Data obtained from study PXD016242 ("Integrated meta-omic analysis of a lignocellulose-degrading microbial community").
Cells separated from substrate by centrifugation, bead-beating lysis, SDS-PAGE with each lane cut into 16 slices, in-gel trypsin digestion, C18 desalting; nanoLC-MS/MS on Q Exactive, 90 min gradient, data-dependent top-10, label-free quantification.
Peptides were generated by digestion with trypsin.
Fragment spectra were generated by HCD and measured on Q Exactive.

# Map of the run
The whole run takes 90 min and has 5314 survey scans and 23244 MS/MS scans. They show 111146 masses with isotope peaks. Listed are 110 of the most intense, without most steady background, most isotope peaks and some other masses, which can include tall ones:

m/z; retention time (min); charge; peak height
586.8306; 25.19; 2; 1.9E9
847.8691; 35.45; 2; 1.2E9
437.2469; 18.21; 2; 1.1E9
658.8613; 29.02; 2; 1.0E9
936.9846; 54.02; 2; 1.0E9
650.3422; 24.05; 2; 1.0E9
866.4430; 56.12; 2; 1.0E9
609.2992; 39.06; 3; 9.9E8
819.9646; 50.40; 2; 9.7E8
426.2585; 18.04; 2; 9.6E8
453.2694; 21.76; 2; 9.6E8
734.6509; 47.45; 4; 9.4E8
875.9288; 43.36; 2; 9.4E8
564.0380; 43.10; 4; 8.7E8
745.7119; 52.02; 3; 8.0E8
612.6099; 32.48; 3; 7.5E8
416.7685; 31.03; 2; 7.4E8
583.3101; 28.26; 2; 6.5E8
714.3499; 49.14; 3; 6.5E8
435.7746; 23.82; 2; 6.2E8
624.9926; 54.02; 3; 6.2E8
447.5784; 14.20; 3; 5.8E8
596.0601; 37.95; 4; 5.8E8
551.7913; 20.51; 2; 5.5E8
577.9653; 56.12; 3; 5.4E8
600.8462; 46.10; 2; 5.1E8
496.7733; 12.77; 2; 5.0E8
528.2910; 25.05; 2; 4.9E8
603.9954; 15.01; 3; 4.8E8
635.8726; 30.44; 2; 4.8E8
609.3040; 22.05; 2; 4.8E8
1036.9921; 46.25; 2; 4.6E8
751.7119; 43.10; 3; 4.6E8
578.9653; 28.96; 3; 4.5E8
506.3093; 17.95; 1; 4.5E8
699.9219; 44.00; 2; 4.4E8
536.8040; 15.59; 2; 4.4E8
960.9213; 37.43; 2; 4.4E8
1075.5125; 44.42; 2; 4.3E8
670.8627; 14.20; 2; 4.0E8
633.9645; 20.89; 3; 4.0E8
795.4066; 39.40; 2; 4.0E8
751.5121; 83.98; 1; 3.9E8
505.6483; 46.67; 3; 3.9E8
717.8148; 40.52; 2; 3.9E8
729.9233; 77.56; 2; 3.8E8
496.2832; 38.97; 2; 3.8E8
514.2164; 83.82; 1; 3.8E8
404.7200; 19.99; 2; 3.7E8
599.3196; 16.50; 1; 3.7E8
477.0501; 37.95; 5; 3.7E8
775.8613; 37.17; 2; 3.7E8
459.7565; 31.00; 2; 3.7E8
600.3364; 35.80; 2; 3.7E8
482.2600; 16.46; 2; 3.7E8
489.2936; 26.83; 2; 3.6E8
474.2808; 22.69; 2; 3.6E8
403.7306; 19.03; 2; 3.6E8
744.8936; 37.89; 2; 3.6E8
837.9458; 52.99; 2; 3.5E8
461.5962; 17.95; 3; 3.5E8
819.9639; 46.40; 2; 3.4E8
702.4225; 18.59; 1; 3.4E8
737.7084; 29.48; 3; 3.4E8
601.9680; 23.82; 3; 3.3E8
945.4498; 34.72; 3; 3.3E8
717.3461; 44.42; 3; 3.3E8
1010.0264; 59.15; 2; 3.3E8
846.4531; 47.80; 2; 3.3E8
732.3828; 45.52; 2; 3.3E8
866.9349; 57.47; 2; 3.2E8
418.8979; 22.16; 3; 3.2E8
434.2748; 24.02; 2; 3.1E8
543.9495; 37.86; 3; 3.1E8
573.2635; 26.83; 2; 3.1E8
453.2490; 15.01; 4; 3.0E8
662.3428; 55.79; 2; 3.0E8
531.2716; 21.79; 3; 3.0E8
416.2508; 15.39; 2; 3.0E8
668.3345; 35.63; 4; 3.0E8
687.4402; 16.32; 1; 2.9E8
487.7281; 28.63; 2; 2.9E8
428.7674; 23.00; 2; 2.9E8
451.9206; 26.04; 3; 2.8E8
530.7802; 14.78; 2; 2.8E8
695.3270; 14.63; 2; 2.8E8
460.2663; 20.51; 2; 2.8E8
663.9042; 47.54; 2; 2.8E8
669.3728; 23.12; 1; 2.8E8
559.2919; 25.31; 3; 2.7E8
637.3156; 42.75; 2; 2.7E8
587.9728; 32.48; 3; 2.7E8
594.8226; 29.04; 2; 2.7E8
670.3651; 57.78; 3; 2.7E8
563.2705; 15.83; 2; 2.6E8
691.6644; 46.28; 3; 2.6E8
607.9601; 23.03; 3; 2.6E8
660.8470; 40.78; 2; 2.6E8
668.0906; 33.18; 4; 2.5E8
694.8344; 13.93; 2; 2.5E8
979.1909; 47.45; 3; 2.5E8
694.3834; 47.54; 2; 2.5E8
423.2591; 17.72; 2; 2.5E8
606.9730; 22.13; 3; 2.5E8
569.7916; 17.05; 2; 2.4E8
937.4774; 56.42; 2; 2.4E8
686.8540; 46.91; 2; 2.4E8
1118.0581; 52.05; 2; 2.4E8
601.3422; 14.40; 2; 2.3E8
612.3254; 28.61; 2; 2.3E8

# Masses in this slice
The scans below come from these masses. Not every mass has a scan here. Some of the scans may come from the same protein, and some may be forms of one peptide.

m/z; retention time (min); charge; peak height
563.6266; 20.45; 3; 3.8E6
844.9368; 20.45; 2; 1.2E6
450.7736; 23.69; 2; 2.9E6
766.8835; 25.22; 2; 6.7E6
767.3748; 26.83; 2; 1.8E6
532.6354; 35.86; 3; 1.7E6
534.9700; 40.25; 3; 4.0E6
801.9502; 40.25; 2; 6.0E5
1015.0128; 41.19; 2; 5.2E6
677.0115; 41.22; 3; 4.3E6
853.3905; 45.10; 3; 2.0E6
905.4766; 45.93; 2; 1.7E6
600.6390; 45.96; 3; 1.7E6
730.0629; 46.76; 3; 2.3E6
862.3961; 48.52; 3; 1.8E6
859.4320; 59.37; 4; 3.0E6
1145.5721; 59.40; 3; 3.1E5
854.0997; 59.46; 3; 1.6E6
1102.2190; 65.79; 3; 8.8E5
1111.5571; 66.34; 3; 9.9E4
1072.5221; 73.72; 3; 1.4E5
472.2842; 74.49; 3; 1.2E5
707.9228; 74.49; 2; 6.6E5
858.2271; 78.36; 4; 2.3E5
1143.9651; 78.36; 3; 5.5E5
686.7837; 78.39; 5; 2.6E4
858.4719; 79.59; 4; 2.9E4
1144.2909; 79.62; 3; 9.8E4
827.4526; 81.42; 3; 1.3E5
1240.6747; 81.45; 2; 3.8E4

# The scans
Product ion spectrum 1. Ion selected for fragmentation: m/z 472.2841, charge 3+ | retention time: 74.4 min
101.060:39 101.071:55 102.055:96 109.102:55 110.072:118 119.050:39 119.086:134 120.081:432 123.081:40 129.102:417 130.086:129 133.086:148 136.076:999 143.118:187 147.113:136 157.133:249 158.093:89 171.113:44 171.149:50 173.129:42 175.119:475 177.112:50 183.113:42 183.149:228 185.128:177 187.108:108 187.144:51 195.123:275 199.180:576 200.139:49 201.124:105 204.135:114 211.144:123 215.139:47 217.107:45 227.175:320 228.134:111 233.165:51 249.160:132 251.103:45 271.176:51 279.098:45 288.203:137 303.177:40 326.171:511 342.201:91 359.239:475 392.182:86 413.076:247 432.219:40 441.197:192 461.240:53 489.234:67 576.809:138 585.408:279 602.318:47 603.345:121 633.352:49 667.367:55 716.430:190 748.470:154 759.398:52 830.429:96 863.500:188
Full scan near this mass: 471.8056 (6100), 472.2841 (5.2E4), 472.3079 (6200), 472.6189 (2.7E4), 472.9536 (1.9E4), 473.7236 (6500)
Candidate: ILDPIDYILALR, 0.99
Interpreted peaks: immonium Y 136.076, y1-NH3 158.093, y1 175.119, a2 199.180, b2 227.175, y2-NH3 271.176, y2 288.203, internal LDP 326.171, b3 342.201, y3 359.239, internal IDY 392.182, internal DPID 441.197, internal PIDY 489.234, y5 585.408, internal PIDYI 602.318, b6 667.367, y6 748.470, b7 830.429, y7 863.500

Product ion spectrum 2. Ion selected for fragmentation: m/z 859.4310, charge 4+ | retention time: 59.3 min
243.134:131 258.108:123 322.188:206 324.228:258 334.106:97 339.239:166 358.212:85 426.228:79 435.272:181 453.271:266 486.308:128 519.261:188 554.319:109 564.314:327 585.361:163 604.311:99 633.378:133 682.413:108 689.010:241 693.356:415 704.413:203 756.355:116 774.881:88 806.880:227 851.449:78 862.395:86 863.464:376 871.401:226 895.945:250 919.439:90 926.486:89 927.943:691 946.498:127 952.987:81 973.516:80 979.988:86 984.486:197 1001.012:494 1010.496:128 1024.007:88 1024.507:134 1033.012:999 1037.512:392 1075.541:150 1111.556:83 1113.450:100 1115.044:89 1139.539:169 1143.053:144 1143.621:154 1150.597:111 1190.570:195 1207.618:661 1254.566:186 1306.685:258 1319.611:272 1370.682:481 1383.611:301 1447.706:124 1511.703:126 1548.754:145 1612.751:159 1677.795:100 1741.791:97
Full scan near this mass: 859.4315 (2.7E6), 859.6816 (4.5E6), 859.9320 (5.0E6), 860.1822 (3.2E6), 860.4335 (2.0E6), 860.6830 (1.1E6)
Candidate: KPIFFAM(+15.99)ADLGYPILETKEDEM(+15.99)GLEEIFR, 0.99
Interpreted peaks: internal LE 243.134, y2 322.188, internal PIL 324.228, internal M(+15.99)AD 334.106, b3 339.239, internal PIF 358.212, b7^2+ 426.228, y3 435.272, internal PILE 453.271, b4 486.308, b9^2+ 519.261, internal PILET 554.319, y4 564.314, b11^2+ 604.311, b5 633.378, internal PILETK 682.413, y17^3+ 689.010, y5 693.356, b6 704.413, y12^2+ 756.355, y13-CH4SO^2+ 774.881, y13^2+ 806.880, b7 851.449, y14-H2O^2+ 862.395, y7 863.464, y14^2+ 871.401, y15-CH4SO^2+ 895.945, y15-NH3^2+ 919.439, y15^2+ 927.943, y8-CH4SO 946.498, b9-CH4SO 973.516, y16^2+ 984.486, y17-CH4SO^2+ 1001.012, y8 1010.496, y17-H2O^2+ 1024.007, y17-NH3^2+ 1024.507, y17^2+ 1033.012, b9 1037.512, y9-CH4SO 1075.541, y9 1139.539, y19^2+ 1143.053, b11-CH4SO 1143.621, b10 1150.597, y10-CH4SO 1190.570, b11 1207.618, y10 1254.566, b12-CH4SO 1306.685, y11-CH4SO 1319.611, b12 1370.682, y11 1383.611, y12-CH4SO 1447.706, y12 1511.703, y13-CH4SO 1548.754, y13 1612.751, y14-CH4SO 1677.795, y14 1741.791

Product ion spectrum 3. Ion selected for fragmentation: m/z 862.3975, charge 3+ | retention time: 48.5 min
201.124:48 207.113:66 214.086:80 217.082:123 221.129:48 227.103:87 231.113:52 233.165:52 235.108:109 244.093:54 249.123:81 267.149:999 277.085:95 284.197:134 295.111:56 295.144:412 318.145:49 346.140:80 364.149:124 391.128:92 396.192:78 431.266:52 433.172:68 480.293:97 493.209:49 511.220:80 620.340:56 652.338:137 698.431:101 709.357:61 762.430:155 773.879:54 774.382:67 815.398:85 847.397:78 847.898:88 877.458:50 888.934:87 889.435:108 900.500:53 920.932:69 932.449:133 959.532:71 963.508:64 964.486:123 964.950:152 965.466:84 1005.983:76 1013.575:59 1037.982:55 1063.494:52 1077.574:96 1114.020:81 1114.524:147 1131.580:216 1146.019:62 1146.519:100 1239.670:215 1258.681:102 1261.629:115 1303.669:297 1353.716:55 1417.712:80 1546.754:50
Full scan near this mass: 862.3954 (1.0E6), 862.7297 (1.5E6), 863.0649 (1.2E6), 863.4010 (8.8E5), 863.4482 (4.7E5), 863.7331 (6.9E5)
Candidate: FFTDFSFM(+15.99)ENPELSDLRQM(+15.99)AK, 0.99
Interpreted peaks: y2-NH3 201.124, internal FS-CO 207.113, internal TD 217.082, internal FT-CO 221.129, internal PE 227.103, internal FT-H2O 231.113, internal FS 235.108, internal EN 244.093, internal FT 249.123, a2 267.149, internal M(+15.99)E 277.085, internal FM(+15.99) 295.111, b2 295.144, internal FTD-H2O 346.140, internal FTD 364.149, internal M(+15.99)EN 391.128, b3 396.192, b4-H2O 493.209, b4 511.220, y11-CH4SO^2+ 620.340, y11^2+ 652.338, y6-CH4SO 698.431, y12^2+ 709.357, y6 762.430, y13^2+ 773.879, y13^2+ 13C 774.382, y14-CH4SO^2+ 815.398, y14^2+ 847.397, y14^2+ 13C 847.898, y7 877.458, y15-CH4SO^2+ 888.934, y15-CH4SO^2+ 13C 889.435, y15^2+ 920.932, y8 964.486, y17-CH4SO^2+ 1005.983, y9-CH4SO 1013.575, y17^2+ 1037.982, y9 1077.574, y19-CH4SO^2+ 1114.020, y19-CH4SO^2+ 13C 1114.524, y19^2+ 1146.019, y19^2+ 13C 1146.519, y11-CH4SO 1239.670, y11 1303.669, y12-CH4SO 1353.716, y12 1417.712, y13 1546.754

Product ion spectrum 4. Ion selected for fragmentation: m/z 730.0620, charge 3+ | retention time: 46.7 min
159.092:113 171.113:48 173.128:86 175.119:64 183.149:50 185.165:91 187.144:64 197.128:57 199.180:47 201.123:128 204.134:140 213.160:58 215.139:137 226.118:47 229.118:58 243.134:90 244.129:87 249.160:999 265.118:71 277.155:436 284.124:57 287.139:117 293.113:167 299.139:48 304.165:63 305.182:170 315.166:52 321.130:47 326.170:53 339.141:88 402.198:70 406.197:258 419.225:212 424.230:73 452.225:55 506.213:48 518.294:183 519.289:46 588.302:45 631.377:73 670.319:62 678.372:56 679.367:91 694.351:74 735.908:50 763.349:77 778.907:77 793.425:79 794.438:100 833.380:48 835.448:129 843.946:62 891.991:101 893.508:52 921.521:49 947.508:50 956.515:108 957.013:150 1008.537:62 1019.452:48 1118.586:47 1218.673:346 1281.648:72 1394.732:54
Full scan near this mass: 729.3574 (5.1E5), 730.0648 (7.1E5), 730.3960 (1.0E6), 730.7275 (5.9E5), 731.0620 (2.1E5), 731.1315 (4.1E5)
Candidate: LYEILSNHPIDVYIVNTGK, 0.99
Interpreted peaks: internal LS-CO 173.128, internal IV-CO 185.165, internal LS 201.123, y2 204.134, internal IV 213.160, internal EI-CO 215.139, internal ID 229.118, internal EI 243.134, a2 249.160, internal YE-CO 265.118, b2 277.155, internal YE 293.113, y3 305.182, internal LSN 315.166, internal SNH-H2O 321.130, internal PID 326.170, internal SNH 339.141, y4-NH3 402.198, b3 406.197, y4 419.225, internal LSNH 452.225, y5 518.294, internal PIDVY 588.302, y6 631.377, y12^2+ 678.372, y14^2+ 778.907, y7 794.438, y15^2+ 835.448, y16^2+ 891.991, y8 893.508, y17-H2O^2+ 947.508, y17^2+ 956.515, y17^2+ 13C 957.013, y9 1008.537, y11 1218.673, b12 1394.732

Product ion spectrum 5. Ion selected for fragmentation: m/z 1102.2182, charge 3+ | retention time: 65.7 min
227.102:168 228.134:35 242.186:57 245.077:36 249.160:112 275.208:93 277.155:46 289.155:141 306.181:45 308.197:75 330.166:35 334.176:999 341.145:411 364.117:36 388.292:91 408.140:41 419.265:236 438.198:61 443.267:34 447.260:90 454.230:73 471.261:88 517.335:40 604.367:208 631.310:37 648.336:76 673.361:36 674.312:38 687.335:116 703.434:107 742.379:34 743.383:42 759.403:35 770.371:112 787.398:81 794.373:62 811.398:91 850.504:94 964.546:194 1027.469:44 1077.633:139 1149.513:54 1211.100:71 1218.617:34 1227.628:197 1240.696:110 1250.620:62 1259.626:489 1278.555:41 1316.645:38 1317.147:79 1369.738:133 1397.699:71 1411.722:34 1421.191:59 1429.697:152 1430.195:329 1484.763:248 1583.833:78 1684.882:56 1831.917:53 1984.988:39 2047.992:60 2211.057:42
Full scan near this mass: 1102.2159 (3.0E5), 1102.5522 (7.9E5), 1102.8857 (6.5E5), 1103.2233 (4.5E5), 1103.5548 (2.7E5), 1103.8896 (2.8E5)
Candidate: IGYLPENPPLYTDM(+15.99)TVDEYLNFVSELKK, 0.99
Interpreted peaks: internal PE 227.102, internal LN 228.134, internal LK 242.186, internal DE 245.077, internal YL-CO 249.160, y2 275.208, internal YL 277.155, a3 306.181, internal PPL 308.197, internal SEL 330.166, b3 334.176, internal PEN 341.145, internal TDM(+15.99) 364.117, y3 388.292, internal DEY 408.140, a4 419.265, internal PENP 438.198, b4 447.260, internal LPEN 454.230, internal PPLY 471.261, y4 517.335, y5 604.367, internal PENPPL 648.336, b6 673.361, internal PPLYTD 687.335, y6 703.434, a7 759.403, b7-NH3 770.371, b7 787.398, y7 850.504, y8 964.546, y9 1077.633, y20^2+ 1211.100, y21-CH4SO^2+ 1227.628, y10 1240.696, y21-H2O^2+ 1250.620, y21^2+ 1259.626, y22^2+ 1316.645, y22^2+ 13C 1317.147, y11 1369.738, y24-CH4SO^2+ 1397.699, y24-NH3^2+ 1421.191, y24^2+ 1429.697, y24^2+ 13C 1430.195, y12 1484.763, y13 1583.833, y14 1684.882, y15 1831.917, y17 2047.992, y18 2211.057

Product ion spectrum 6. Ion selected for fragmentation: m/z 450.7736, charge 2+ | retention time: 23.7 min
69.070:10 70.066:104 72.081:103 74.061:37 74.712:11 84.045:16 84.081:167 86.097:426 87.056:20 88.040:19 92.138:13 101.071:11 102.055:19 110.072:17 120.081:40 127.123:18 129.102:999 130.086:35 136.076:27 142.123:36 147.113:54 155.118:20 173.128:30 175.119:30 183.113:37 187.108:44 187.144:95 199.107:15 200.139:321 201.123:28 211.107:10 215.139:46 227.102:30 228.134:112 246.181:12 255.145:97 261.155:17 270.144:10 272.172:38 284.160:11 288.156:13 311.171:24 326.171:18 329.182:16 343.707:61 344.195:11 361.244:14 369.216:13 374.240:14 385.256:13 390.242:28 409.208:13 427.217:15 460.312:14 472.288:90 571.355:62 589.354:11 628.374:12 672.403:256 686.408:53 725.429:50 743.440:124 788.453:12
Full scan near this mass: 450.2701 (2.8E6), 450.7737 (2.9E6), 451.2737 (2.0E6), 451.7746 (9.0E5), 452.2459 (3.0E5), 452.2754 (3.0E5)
Candidate: ITPEVTLK, 0.85
Interpreted peaks: immonium P 70.066, immonium V 72.081, immonium T 74.061, immonium E-H2O 84.045, immonium K-NH3 84.081, immonium L/I 86.097, immonium E 102.055, y1-H2O 129.102, y1-NH3 130.086, y1 147.113, a2 187.144, b2 215.139, internal PEV 326.171, y6^2+ 343.707, y3 361.244, internal TPEV 427.217, y4 460.312, y5 589.354, y6 686.408

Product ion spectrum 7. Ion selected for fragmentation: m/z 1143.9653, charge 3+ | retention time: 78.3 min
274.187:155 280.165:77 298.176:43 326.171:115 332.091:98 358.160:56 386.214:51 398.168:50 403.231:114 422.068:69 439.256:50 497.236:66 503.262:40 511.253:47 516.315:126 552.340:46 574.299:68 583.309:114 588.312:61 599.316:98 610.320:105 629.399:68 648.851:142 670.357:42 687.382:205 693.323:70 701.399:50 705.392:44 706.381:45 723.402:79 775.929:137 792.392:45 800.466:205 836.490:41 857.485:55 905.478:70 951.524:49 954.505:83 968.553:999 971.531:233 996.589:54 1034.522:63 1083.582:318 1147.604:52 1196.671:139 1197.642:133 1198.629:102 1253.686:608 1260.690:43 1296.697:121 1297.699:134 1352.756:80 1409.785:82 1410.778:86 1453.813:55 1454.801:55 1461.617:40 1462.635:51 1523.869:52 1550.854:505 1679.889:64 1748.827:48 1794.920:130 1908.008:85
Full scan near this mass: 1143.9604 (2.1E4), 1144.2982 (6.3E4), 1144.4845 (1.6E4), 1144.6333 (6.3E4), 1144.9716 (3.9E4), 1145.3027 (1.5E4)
Candidate: VGFAQALIGNPEVLILDEPTVGLDPNQILEVR, 0.99
Interpreted peaks: y2 274.187, internal PTV-H2O 280.165, internal PTV 298.176, internal PEV 326.171, internal LDE 358.160, internal GNPE 398.168, y3 403.231, internal PEVL 439.256, b5 503.262, y4 516.315, internal PEVLI 552.340, b6 574.299, internal PTVGLD 583.309, y5 629.399, b7-NH3 670.357, b7 687.382, y14^2+ 775.929, b8 800.466, b9 857.485, y8-NH3 951.524, y17^2+ 954.505, y8 968.553, b10 971.531, y9 1083.582, y10 1196.671, y11 1253.686, b13 1296.697, b13 13C 1297.699, y12 1352.756, b14 1409.785, b14 13C 1410.778, y13 1453.813, y14 1550.854, y15 1679.889, y16 1794.920, y17 1908.008

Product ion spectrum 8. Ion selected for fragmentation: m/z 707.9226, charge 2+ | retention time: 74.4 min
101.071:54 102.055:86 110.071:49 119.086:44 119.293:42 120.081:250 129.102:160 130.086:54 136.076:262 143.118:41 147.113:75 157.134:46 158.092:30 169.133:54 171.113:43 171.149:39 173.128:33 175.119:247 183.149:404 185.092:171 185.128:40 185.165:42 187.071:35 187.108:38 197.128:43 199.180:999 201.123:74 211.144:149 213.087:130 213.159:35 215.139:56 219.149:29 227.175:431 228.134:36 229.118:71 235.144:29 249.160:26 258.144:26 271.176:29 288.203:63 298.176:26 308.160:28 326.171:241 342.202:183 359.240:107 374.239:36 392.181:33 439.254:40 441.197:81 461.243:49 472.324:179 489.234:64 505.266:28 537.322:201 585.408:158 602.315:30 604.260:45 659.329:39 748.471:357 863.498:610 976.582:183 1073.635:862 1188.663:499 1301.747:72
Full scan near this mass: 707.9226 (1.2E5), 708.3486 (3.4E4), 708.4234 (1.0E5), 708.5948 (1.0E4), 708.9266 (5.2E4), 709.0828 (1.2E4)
The same neutral mass as scan 1, in a different charge state and at about the same time. Shared peaks include scan 1's b2, b3, y1, y2, y3, y5, y6 and y7.
Candidate: ILDPIDYILALR, 0.99
Interpreted peaks: immonium Y 136.076, internal LA-CO 157.134, y1-NH3 158.092, y1 175.119, internal PI-CO 183.149, internal DP-CO 185.092, internal LA 185.128, a2 199.180, internal LD-CO 201.123, internal PI 211.144, internal DP 213.087, b2 227.175, internal LD 229.118, y2-NH3 271.176, y2 288.203, internal LDP 326.171, b3 342.202, y3 359.240, internal IDY 392.181, b4 439.254, internal DPID 441.197, y4 472.324, internal PIDY 489.234, internal IDYI 505.266, y9^2+ 537.322, y5 585.408, internal PIDYI 602.315, y6 748.471, y7 863.498, y8 976.582, y9 1073.635, y10 1188.663, y11 1301.747

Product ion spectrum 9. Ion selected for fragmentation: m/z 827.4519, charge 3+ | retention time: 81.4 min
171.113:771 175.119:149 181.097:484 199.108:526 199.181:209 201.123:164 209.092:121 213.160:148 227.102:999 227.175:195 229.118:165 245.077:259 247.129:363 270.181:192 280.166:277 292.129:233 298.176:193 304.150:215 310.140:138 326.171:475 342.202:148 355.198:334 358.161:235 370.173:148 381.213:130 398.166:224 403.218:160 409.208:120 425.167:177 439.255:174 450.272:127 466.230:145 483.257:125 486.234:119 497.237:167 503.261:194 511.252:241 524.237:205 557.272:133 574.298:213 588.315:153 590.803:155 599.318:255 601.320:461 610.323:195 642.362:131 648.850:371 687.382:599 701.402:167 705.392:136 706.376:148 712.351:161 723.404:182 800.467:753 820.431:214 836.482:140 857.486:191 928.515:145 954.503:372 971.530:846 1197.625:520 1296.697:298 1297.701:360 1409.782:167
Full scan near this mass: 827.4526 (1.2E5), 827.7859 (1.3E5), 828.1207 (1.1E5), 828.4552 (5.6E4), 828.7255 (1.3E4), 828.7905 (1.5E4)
Compared with scan 7, this peptide measures about 949.54 Da lighter. Shared peaks include that scan's b5, b6, b7, b8, b9, b10, b13 and b14. Moved by the same mass: scan 7's y10 to 247.129 (y2 here), y11 to 304.150 (y3 here), y12 to 403.218 (y4 here), y14 to 601.320 (y6 here).
Candidate: VGFAQALIGNPEVLILDEPTVGLD, 0.99
Interpreted peaks: y2-H2O 229.118, y2 247.129, internal VGL 270.181, internal PTV-H2O 280.166, internal PTV 298.176, y3 304.150, internal PEV 326.171, internal EVL 342.202, internal PTVG 355.198, internal LDE 358.161, internal GNPE 398.166, y4 403.218, internal PEVL 439.255, b5-NH3 486.234, b5 503.261, b6-NH3 557.272, b6 574.298, y6 601.320, b7 687.382, y7-H2O 712.351, b8 800.467, b9 857.486, b10-NH3 954.503, b10 971.530, b12 1197.625, b13 1296.697, b13 13C 1297.701, b14 1409.782

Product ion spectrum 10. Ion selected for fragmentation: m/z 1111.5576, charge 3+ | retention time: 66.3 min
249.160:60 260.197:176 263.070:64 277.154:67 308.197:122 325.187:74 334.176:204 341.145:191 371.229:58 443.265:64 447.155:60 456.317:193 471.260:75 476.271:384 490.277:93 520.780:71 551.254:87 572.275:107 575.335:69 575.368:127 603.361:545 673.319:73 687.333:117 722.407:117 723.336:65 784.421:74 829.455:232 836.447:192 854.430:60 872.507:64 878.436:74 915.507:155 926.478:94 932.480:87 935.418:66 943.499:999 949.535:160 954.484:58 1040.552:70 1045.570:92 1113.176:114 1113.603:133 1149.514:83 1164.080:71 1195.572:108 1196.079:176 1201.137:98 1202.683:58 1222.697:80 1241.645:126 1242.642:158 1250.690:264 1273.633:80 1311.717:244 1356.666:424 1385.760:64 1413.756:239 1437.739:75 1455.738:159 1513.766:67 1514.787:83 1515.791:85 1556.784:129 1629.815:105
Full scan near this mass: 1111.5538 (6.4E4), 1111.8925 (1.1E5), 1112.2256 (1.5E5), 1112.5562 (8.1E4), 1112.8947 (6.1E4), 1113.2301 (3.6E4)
Candidate: RIGYLPENPPLYTDM(+15.99)TVDEYLNFVSELK, 0.99
Interpreted peaks: internal YL-CO 249.160, y2 260.197, internal DM(+15.99) 263.070, internal YL 277.154, internal PPL 308.197, internal IGY 334.176, internal PEN 341.145, y3-H2O 371.229, internal PPLY 471.260, y4 476.271, b4 490.277, b9^2+ 520.780, y5 575.335, a5 575.368, b5 603.361, internal PPLYTD 687.333, y6 722.407, b7 829.455, y7 836.447, a8 915.507, b8-NH3 926.478, b8 943.499, y8 949.535, b9 1040.552, y20^2+ 1195.572, y20^2+ 13C 1196.079, a11 1222.697, y10 1241.645, y10 13C 1242.642, b11 1250.690, y11 1356.666, a12 1385.760, b12 1413.756, y12 1455.738, b13 1514.787, b13 13C 1515.791, y13 1556.784, b14 1629.815

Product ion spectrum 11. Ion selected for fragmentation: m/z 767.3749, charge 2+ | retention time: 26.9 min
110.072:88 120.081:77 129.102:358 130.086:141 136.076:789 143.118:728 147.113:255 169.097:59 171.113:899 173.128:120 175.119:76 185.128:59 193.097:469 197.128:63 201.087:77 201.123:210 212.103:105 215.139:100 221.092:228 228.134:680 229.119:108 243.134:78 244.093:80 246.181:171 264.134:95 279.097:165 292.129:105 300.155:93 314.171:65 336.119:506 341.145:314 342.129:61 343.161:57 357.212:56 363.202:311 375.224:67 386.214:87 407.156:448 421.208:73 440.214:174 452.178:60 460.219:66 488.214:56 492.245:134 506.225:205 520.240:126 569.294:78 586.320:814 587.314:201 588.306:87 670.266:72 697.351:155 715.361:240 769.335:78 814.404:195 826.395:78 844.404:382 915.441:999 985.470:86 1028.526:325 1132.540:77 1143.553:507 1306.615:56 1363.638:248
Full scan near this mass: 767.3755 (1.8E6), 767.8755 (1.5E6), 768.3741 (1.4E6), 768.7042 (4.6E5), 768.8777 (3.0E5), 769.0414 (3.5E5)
Candidate: VAGYDIAEQ(+0.98)PNEVK, 0.95
Interpreted peaks: y1-H2O 129.102, y1-NH3 130.086, immonium Y 136.076, a2 143.118, y1 147.113, b2 171.113, internal IA 185.128, internal GY-CO 193.097, internal AE 201.087, internal DI-CO 201.123, internal PN 212.103, internal GY 221.092, b3 228.134, internal DI 229.119, internal NE 244.093, y2 246.181, internal YD 279.097, internal AGY 292.129, internal DIA 300.155, internal IAE 314.171, internal GYD 336.119, internal Q(+0.98)PN 341.145, internal NEV 343.161, y3-H2O 357.212, y3 375.224, internal AGYD 407.156, internal PNEV 440.214, b5-H2O 488.214, b5 506.225, y5-NH3 569.294, y5 586.320, y6-H2O 697.351, y6 715.361, y7-H2O 826.395, y7 844.404, y8 915.441, y9 1028.526, y10 1143.553, y11 1306.615, y12 1363.638

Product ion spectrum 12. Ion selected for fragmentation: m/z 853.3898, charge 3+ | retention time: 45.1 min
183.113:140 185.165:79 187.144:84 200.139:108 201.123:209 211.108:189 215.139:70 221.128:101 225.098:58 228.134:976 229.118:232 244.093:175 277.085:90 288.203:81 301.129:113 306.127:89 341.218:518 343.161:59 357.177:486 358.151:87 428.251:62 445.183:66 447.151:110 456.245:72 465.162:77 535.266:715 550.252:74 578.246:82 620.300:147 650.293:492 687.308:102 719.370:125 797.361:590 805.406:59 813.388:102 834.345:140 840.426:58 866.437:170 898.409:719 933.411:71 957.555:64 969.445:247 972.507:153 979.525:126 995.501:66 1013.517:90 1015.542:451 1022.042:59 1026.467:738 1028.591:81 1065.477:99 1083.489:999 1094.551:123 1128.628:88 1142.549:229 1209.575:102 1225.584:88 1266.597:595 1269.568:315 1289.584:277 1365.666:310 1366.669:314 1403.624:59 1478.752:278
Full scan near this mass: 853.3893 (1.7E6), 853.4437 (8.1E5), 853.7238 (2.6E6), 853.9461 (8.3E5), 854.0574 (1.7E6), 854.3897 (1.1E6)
Candidate: no confident match
Part of the spectrum fits: VQLVGDDLFVTNTER [z=2] - b2 228.134, b3 341.218, y5 620.300, y6 719.370, y7 866.437, y8 979.525, y9 1094.551, y10 1209.575, y11 1266.597, y12 1365.666, y13 1478.752

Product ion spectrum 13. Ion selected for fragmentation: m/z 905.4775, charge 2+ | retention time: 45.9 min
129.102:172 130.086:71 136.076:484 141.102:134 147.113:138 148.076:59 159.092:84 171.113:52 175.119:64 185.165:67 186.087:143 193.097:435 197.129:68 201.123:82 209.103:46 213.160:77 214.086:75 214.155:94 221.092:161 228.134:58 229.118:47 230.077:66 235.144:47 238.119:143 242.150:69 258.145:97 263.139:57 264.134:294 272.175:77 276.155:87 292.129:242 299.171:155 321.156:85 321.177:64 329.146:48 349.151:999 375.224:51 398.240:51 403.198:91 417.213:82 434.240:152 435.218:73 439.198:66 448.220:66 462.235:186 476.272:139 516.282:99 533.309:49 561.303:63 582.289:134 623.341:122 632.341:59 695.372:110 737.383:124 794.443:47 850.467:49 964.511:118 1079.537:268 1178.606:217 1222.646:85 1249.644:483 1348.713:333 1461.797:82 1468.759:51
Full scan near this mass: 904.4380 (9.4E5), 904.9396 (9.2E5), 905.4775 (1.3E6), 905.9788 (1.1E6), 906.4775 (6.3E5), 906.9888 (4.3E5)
Candidate: YGQIVAVDNLNFTVEK, 0.99
Interpreted peaks: y1-H2O 129.102, y1-NH3 130.086, immonium Y 136.076, y1 147.113, internal VA 171.113, internal IV-CO 185.165, internal GQ 186.087, a2 193.097, internal TV 201.123, internal IV 213.160, internal QI-CO 214.155, b2 221.092, internal NL 228.134, internal VE 229.118, internal DN 230.077, internal QI 242.150, y2-H2O 258.145, y2 276.155, internal GQI 299.171, a3 321.156, internal VDN 329.146, b3 349.151, y3 375.224, internal GQIV 398.240, a4 434.240, b4 462.235, y4 476.272, a5 533.309, b5 561.303, y5 623.341, b6 632.341, y6 737.383, y7 850.467, y8 964.511, y9 1079.537, y10 1178.606, y11 1249.644, y12 1348.713, y13 1461.797

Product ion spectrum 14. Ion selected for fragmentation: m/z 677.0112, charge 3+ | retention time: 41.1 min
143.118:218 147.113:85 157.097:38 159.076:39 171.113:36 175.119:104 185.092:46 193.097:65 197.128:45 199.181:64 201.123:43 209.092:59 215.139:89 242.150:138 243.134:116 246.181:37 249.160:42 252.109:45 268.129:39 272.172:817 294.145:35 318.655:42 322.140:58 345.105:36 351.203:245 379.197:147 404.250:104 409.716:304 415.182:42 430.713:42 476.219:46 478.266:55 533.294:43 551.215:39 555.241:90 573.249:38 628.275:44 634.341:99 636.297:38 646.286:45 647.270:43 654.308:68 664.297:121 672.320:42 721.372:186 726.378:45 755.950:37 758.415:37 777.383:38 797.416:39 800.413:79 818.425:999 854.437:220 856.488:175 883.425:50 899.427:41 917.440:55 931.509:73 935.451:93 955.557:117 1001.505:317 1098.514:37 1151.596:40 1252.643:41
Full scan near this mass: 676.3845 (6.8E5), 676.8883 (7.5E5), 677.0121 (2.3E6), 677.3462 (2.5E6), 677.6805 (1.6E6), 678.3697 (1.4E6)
Candidate: STTM(+15.99)NIITGYLPSTEGTVK, 0.99
Interpreted peaks: y1 147.113, y2 246.181, internal TGY 322.140, y4 404.250, y8^2+ 409.716, internal PSTE 415.182, internal TM(+15.99)NI 476.219, y5 533.294, b5 551.215, internal PSTEGT 573.249, y6 634.341, b6-H2O 646.286, b6-NH3 647.270, b6 664.297, y7 721.372, b7 777.383, y8-H2O 800.413, y8 818.425, b9-H2O 917.440, y9 931.509, b9 935.451, b10 1098.514, y11 1151.596, y12 1252.643

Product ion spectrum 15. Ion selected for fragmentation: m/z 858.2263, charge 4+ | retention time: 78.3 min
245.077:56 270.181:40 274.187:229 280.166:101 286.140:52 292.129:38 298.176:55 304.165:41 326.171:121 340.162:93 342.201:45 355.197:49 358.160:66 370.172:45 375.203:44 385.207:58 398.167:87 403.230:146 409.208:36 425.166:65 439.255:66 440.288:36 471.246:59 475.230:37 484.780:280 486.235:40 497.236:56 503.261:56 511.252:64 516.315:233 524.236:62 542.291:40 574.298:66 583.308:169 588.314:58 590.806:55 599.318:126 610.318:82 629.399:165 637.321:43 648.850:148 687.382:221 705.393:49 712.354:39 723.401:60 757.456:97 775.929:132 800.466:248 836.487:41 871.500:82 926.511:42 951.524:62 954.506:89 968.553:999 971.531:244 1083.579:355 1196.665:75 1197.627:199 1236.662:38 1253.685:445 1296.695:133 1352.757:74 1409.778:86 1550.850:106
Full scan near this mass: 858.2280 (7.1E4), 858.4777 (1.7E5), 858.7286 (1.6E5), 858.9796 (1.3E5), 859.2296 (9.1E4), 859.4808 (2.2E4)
Same neutral mass as scan 7, in a different charge state and at about the same time. The peaks in common include that scan's y8, y9, y10, y11, y12, y14, y14^2+ and y17^2+.
Candidate: VGFAQALIGNPEVLILDEPTVGLDPNQILEVR, 0.99
Interpreted peaks: internal DE 245.077, internal VGL 270.181, y2 274.187, internal PTV-H2O 280.166, internal GLD 286.140, internal PTV 298.176, b3 304.165, internal PEV 326.171, internal PNQ 340.162, internal EVL 342.201, internal PTVG 355.197, internal LDE 358.160, b4 375.203, internal VGLD 385.207, internal GNPE 398.167, y3 403.230, internal PEVL 439.255, internal ILDE 471.246, y8^2+ 484.780, b5-NH3 486.235, b5 503.261, y4 516.315, y9^2+ 542.291, b6 574.298, internal PTVGLD 583.308, y5 629.399, b7 687.382, y6 757.456, y14^2+ 775.929, b8 800.466, y7 871.500, y8-NH3 951.524, y17^2+ 954.506, y8 968.553, b10 971.531, y9 1083.579, y10 1196.665, b12 1197.627, y11-NH3 1236.662, y11 1253.685, b13 1296.695, y12 1352.757, b14 1409.778, y14 1550.850

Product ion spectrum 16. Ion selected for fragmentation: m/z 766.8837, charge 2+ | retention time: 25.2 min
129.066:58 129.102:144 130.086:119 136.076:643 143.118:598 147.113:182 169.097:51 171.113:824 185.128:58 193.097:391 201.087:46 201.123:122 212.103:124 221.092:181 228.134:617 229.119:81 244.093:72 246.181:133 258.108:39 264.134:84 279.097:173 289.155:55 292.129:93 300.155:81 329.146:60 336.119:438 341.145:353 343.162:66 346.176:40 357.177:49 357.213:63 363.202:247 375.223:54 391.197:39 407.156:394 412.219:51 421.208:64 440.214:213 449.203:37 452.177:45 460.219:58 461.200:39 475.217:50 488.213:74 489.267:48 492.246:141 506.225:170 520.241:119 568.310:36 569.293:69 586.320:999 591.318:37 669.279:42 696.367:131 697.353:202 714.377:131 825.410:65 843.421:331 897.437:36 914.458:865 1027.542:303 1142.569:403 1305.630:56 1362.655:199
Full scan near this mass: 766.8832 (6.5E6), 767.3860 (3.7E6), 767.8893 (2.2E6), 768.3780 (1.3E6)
Relative to scan 11, the neutral mass is about 0.98 Da lighter. The peaks in common include scan 11's b2, b3, b5, y1, y2, y3 and y5. Moved by the same mass: that scan's y6 to 714.377, y7 to 843.421, y8 to 914.458, y9 to 1027.542, y10 to 1142.569.
Candidate: VAGYDIAEQPNEVK, 0.99
Interpreted peaks: internal AG 129.066, y1-H2O 129.102, y1-NH3 130.086, immonium Y 136.076, a2 143.118, y1 147.113, b2 171.113, internal IA 185.128, internal GY-CO 193.097, internal AE 201.087, internal DI-CO 201.123, internal PN 212.103, internal GY 221.092, b3 228.134, internal DI 229.119, internal NE 244.093, y2 246.181, internal EQ 258.108, internal YD 279.097, internal AGY 292.129, internal DIA 300.155, internal AEQ 329.146, internal GYD 336.119, internal PNE 341.145, internal NEV 343.162, y3-H2O 357.213, a4 363.202, y3 375.223, b4 391.197, internal AGYD 407.156, internal PNEV 440.214, internal GYDI 449.203, b5-H2O 488.213, y4 489.267, b5 506.225, y5-H2O 568.310, y5-NH3 569.293, y5 586.320, y6-H2O 696.367, y6-NH3 697.353, y6 714.377, y7-H2O 825.410, y7 843.421, y8-NH3 897.437, y8 914.458, y9 1027.542, y10 1142.569, y11 1305.630, y12 1362.655

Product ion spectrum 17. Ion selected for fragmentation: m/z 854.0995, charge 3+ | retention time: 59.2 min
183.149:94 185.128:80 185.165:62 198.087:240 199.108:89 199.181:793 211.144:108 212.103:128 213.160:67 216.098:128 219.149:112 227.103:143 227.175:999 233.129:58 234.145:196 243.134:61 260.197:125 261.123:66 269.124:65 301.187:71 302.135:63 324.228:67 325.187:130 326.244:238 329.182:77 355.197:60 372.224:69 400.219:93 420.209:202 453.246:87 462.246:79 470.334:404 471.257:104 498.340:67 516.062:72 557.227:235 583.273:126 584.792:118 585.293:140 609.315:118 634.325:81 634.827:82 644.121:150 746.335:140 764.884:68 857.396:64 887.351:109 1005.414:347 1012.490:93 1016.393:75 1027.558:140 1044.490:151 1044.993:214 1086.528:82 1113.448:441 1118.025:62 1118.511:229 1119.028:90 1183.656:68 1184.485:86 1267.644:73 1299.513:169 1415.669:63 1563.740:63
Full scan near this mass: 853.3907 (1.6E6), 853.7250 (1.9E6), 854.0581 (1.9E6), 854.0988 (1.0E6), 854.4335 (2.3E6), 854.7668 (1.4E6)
Candidate: ILVFPNLHFTM(+15.99)ILGSDYYGESK, 0.90
Interpreted peaks: a2 199.181, b2 227.175, y2 234.145, internal PNL 325.187, b3 326.244, y4 420.209, internal PNLH 462.246, y5 583.273, internal PNLHF 609.315, y6 746.335, y9 1005.414, y18-CH4SO^2+ 1012.490, y18^2+ 1044.490, y18^2+ 13C 1044.993, y19^2+ 1118.025, y13-CH4SO 1415.669

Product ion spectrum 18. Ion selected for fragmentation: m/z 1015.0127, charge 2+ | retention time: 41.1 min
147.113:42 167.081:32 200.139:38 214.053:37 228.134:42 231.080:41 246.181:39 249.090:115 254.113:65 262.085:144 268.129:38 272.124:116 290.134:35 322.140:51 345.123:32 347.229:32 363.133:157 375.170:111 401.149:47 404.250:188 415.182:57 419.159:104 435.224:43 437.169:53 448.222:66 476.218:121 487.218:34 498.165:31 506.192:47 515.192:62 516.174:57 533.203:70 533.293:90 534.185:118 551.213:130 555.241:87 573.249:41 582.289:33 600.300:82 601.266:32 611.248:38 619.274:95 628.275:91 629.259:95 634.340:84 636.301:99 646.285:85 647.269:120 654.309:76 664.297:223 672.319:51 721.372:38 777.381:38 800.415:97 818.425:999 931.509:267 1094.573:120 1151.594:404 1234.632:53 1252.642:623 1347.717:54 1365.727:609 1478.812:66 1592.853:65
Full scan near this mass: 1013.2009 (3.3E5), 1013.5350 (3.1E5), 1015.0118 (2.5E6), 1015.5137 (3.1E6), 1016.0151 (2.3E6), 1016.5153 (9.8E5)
Same neutral mass as scan 14, in a different charge state and at about the same time. The peaks in common include scan 14's y4, y5, y6, y7, y8, y9, y11 and y12.
Candidate: STTM(+15.99)NIITGYLPSTEGTVK, 0.99
Interpreted peaks: y1 147.113, internal NI-CO 200.139, internal NI 228.134, internal TM(+15.99)-H2O 231.080, y2 246.181, internal TM(+15.99) 249.090, internal M(+15.99)N 262.085, b3-H2O 272.124, b3 290.134, internal TGY 322.140, internal TM(+15.99)N-H2O 345.123, y3 347.229, internal TM(+15.99)N 363.133, internal M(+15.99)NI 375.170, y4 404.250, internal PSTE 415.182, b4-H2O 419.159, internal ITGY 435.224, b4 437.169, internal TM(+15.99)NI 476.218, b5-CH4SO 487.218, b5-H2O 533.203, y5 533.293, b5-NH3 534.185, b5 551.213, internal PSTEGT 573.249, b6-CH4SO 600.300, y6 634.340, a6 636.301, b6-H2O 646.285, b6-NH3 647.269, b6 664.297, y7 721.372, b7 777.381, y8-H2O 800.415, y8 818.425, y9 931.509, y10 1094.573, y11 1151.594, y12-H2O 1234.632, y12 1252.642, y13-H2O 1347.717, y13 1365.727, y14 1478.812, y15 1592.853

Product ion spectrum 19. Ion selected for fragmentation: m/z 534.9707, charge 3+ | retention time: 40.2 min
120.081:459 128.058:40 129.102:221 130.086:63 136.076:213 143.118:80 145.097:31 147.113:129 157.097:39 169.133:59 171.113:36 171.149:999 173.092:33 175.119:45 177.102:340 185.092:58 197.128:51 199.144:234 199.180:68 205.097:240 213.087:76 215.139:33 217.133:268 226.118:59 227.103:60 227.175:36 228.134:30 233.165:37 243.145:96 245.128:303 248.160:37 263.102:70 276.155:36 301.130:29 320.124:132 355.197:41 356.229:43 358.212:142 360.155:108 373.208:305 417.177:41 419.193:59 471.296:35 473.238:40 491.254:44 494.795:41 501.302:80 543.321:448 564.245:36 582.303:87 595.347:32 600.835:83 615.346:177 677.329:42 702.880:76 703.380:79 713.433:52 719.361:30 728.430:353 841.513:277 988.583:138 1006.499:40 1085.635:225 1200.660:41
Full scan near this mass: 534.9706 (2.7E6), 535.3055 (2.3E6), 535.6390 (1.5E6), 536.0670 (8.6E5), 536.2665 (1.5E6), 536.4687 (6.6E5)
Candidate: VVGFDPFIINKPEK, 0.99
Interpreted peaks: immonium F 120.081, y1-H2O 129.102, y1-NH3 130.086, y1 147.113, internal VG 157.097, a2 171.149, internal GF-CO 177.102, internal DP-CO 185.092, b2 199.144, internal II-CO 199.180, internal GF 205.097, internal DP 213.087, internal PF-CO 217.133, internal PE 227.103, internal II 227.175, internal IN 228.134, internal NK 243.145, internal PF 245.128, internal FD 263.102, y2 276.155, internal GFD 320.124, y3-H2O 355.197, internal INK 356.229, internal PFI 358.212, internal FDP 360.155, y3 373.208, internal GFDP 417.177, internal VGFD 419.193, internal PFII 471.296, internal DPFI 473.238, y8^2+ 494.795, y4 501.302, y9^2+ 543.321, y10^2+ 600.835, y5 615.346, y12^2+ 702.880, y12^2+ 13C 703.380, internal PFIINK 713.433, y6 728.430, y7 841.513, y8 988.583, y9 1085.635, y10 1200.660

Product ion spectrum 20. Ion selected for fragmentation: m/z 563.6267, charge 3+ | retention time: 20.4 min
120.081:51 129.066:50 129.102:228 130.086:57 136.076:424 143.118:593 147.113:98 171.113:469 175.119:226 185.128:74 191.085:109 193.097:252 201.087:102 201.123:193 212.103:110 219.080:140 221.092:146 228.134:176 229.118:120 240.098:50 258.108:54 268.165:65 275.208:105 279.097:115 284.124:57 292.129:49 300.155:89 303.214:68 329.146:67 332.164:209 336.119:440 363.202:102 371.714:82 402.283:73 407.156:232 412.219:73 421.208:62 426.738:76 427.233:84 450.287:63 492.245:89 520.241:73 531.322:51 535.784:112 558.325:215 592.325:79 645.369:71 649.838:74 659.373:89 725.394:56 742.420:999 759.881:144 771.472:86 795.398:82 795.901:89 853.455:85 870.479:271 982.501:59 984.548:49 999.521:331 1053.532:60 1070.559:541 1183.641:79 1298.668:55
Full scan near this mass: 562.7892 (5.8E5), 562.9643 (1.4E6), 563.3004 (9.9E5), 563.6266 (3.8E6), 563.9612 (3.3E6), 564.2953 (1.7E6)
Against scan 16, the neutral mass is about 156.11 Da heavier. Recurring here: that scan's b2 and b3. Shifted by that mass: scan 16's y1 to 303.214 (y2 here), y2 to 402.283 (y3 here), y3 to 531.322 (y4 here), y4 to 645.369 (y5 here), y5 to 742.420 (y6 here).
Candidate: VAGYDIAEQPNEVKR, 0.99
Interpreted peaks: internal AG 129.066, immonium Y 136.076, a2 143.118, b2 171.113, y1 175.119, internal IA 185.128, internal GY-CO 193.097, internal AE 201.087, internal DI-CO 201.123, internal PN 212.103, internal GY 221.092, b3 228.134, internal DI 229.118, internal EQ-H2O 240.098, internal EQ 258.108, internal YD 279.097, internal AGY 292.129, internal DIA 300.155, y2 303.214, internal AEQ 329.146, internal GYD 336.119, y6-NH3^2+ 363.202, y6^2+ 371.714, y3 402.283, internal AGYD 407.156, y7-H2O^2+ 426.738, y7-NH3^2+ 427.233, y4 531.322, y9^2+ 535.784, y10^2+ 592.325, y5 645.369, y11^2+ 649.838, y6-NH3 725.394, y6 742.420, y13^2+ 759.881, y14^2+ 795.398, y14^2+ 13C 795.901, y7-NH3 853.455, y7 870.479, y8-NH3 982.501, y8 999.521, y9-NH3 1053.532, y9 1070.559, y10 1183.641, y11 1298.668

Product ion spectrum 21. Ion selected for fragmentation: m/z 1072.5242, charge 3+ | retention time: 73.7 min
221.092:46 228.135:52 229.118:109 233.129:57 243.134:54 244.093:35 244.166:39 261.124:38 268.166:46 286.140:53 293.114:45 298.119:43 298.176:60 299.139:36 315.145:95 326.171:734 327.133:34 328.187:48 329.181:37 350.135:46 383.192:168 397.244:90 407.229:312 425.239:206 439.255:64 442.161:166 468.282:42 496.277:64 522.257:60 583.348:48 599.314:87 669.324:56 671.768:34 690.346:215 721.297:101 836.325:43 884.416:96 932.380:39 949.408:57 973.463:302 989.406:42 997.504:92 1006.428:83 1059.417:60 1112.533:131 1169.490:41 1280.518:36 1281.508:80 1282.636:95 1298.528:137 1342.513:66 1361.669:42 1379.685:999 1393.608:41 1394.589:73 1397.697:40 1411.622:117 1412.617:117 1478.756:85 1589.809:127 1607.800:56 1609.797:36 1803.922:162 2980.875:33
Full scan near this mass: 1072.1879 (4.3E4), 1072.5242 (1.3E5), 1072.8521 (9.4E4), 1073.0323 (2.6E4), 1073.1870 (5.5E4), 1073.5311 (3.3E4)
Candidate: WQYNEDLGYEIPVEVPGLDLSQFDPYK as its M+1 isotope, 0.99
Interpreted peaks: internal GY 221.092, internal DL 229.118, internal PY-CO 233.129, internal EI 243.134, internal NE 244.093, internal PY 261.124, internal PGL 268.166, internal DLG 286.140, internal YE 293.114, b2-NH3 298.119, b2 315.145, internal PVE 326.171, internal VEV 328.187, internal LSQ 329.181, internal GYE 350.135, internal EVPG 383.192, y3 407.229, internal PVEV 425.239, internal EIPV 439.255, internal PGLDL 496.277, y4 522.257, y5 669.324, y12^2+ 690.346, b5 721.297, b6 836.325, y7 884.416, b7-NH3 932.380, b7 949.408, b8-NH3 989.406, y8 997.504, b8 1006.428, y9 1112.533, b9 1169.490, b10-H2O 1280.518, b10-NH3 1281.508, y11 1282.636, b10 1298.528, y12-H2O 1361.669, y12 1379.685, b11-H2O 1393.608, b11-NH3 1394.589, b11 1411.622, b11 13C 1412.617, y13 1478.756, y14 1607.800, y16 1803.922

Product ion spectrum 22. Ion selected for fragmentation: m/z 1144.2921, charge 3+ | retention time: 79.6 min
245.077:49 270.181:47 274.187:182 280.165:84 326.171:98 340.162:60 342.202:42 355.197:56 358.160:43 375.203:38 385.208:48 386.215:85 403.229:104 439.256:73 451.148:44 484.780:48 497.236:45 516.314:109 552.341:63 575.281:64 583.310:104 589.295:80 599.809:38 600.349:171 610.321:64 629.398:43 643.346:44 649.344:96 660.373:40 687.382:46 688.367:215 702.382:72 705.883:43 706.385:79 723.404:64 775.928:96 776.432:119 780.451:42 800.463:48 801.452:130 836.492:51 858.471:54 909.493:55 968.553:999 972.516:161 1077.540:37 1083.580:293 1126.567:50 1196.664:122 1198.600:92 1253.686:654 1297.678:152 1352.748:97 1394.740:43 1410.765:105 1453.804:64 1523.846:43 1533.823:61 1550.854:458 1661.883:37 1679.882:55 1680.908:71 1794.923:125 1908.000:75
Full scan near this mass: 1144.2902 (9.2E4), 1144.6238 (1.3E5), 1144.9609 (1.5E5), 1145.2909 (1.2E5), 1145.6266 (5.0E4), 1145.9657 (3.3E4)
Against scan 15, this peptide measures about 0.98 Da heavier. The peaks in common include that scan's y8, y8^2+, y9, y10, y11, y12, y14 and y14^2+. Moved by the same mass: that scan's b6 to 575.281, b7 to 688.367, b8 to 801.452, b10 to 972.516, b12 to 1198.600.
Candidate: VGFAQ(+0.98)ALIGNPEVLILDEPTVGLDPNQILEVR, 0.95
Interpreted peaks: internal DE 245.077, internal VGL 270.181, y2 274.187, internal PEV 326.171, internal PNQ 340.162, internal EVL 342.202, internal PTVG 355.197, internal LDE 358.160, b4 375.203, internal AQ(+0.98)AL 385.208, y3 403.229, internal PEVL 439.256, y8^2+ 484.780, y4 516.314, internal PEVLI 552.341, b6 575.281, internal PTVGLD 583.310, y5 629.398, a7 660.373, b7 688.367, y14^2+ 775.928, y14^2+ 13C 776.432, b8 801.452, b9 858.471, y8 968.553, b10 972.516, y9 1083.580, y10 1196.664, b12 1198.600, y11 1253.686, b13 1297.678, y12 1352.748, b14 1410.765, y13 1453.804, b15 1523.846, y14-NH3 1533.823, y14 1550.854, y15-H2O 1661.883, y15 1679.882, y16 1794.923, y17 1908.000

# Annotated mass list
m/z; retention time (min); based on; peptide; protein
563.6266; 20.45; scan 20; VAGYDIAEQPNEVKR; ABC transporter related protein (A3DIX6)
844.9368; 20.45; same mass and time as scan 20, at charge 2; VAGYDIAEQPNEVKR; ABC transporter related protein (A3DIX6)
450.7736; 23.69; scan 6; ITPEVTLK; pckA
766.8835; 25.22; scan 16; VAGYDIAEQPNEVK; ABC transporter related protein (A3DIX6)
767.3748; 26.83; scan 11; VAGYDIAEQ(+0.98)PNEVK; ABC transporter related protein (A3DIX6)
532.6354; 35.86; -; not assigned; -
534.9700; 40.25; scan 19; VVGFDPFIINKPEK; pckA
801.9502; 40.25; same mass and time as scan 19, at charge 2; VVGFDPFIINKPEK; pckA
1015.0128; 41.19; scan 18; STTM(+15.99)NIITGYLPSTEGTVK; ABC transporter related protein (A3DIX6)
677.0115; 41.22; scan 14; STTM(+15.99)NIITGYLPSTEGTVK; ABC transporter related protein (A3DIX6)
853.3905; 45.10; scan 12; not assigned; -
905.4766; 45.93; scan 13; YGQIVAVDNLNFTVEK; ABC transporter related protein (A3DIX6)
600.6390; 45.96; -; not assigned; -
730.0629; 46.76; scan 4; LYEILSNHPIDVYIVNTGK; pckA
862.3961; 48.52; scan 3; FFTDFSFM(+15.99)ENPELSDLRQM(+15.99)AK; pckA
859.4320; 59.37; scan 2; KPIFFAM(+15.99)ADLGYPILETKEDEM(+15.99)GLEEIFR; ABC transporter related protein (A3DIX6)
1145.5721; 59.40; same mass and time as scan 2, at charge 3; KPIFFAM(+15.99)ADLGYPILETKEDEM(+15.99)GLEEIFR; ABC transporter related protein (A3DIX6)
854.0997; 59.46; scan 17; ILVFPNLHFTM(+15.99)ILGSDYYGESK; pckA
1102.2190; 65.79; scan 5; IGYLPENPPLYTDM(+15.99)TVDEYLNFVSELKK; ABC transporter related protein (A3DIX6)
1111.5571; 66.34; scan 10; RIGYLPENPPLYTDM(+15.99)TVDEYLNFVSELK; ABC transporter related protein (A3DIX6)
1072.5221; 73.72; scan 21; WQYNEDLGYEIPVEVPGLDLSQFDPYK as its M+1 isotope; pckA
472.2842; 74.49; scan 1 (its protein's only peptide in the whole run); ILDPIDYILALR; PAS/PAC sensor protein (A3DCI5) (rests on one peptide)
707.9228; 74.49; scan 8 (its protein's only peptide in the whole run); ILDPIDYILALR; PAS/PAC sensor protein (A3DCI5) (rests on one peptide)
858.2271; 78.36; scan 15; VGFAQALIGNPEVLILDEPTVGLDPNQILEVR; ABC transporter related protein (A3DIX6)
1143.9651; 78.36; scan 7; VGFAQALIGNPEVLILDEPTVGLDPNQILEVR; ABC transporter related protein (A3DIX6)
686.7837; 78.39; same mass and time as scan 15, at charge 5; VGFAQALIGNPEVLILDEPTVGLDPNQILEVR; ABC transporter related protein (A3DIX6)
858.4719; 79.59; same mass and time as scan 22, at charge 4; VGFAQ(+0.98)ALIGNPEVLILDEPTVGLDPNQILEVR; ABC transporter related protein (A3DIX6)
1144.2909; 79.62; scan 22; VGFAQ(+0.98)ALIGNPEVLILDEPTVGLDPNQILEVR; ABC transporter related protein (A3DIX6)
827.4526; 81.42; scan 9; VGFAQALIGNPEVLILDEPTVGLD; ABC transporter related protein (A3DIX6)
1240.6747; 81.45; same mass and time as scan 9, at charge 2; VGFAQALIGNPEVLILDEPTVGLD; ABC transporter related protein (A3DIX6)

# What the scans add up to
- Scans 2, 5, 7, 9, 10, 11, 13, 14, 15, 16, 18, 20 and 22: 9 peptides of ABC transporter related protein (Cthe_2706, A3DIX6, Acetivibrio thermocellus). These scans cover residues 11-26, 41-103, 141-172 and 277-305 of its 369 residues.
- Scans 3, 4, 6, 17, 19 and 21: 6 peptides of Phosphoenolpyruvate carboxykinase (pckA, B5Y7A2, Coprothermobacter proteolyticus). These scans cover residues 5-25, 136-157, 364-377, 382-400, 409-416 and 428-454 of its 490 residues.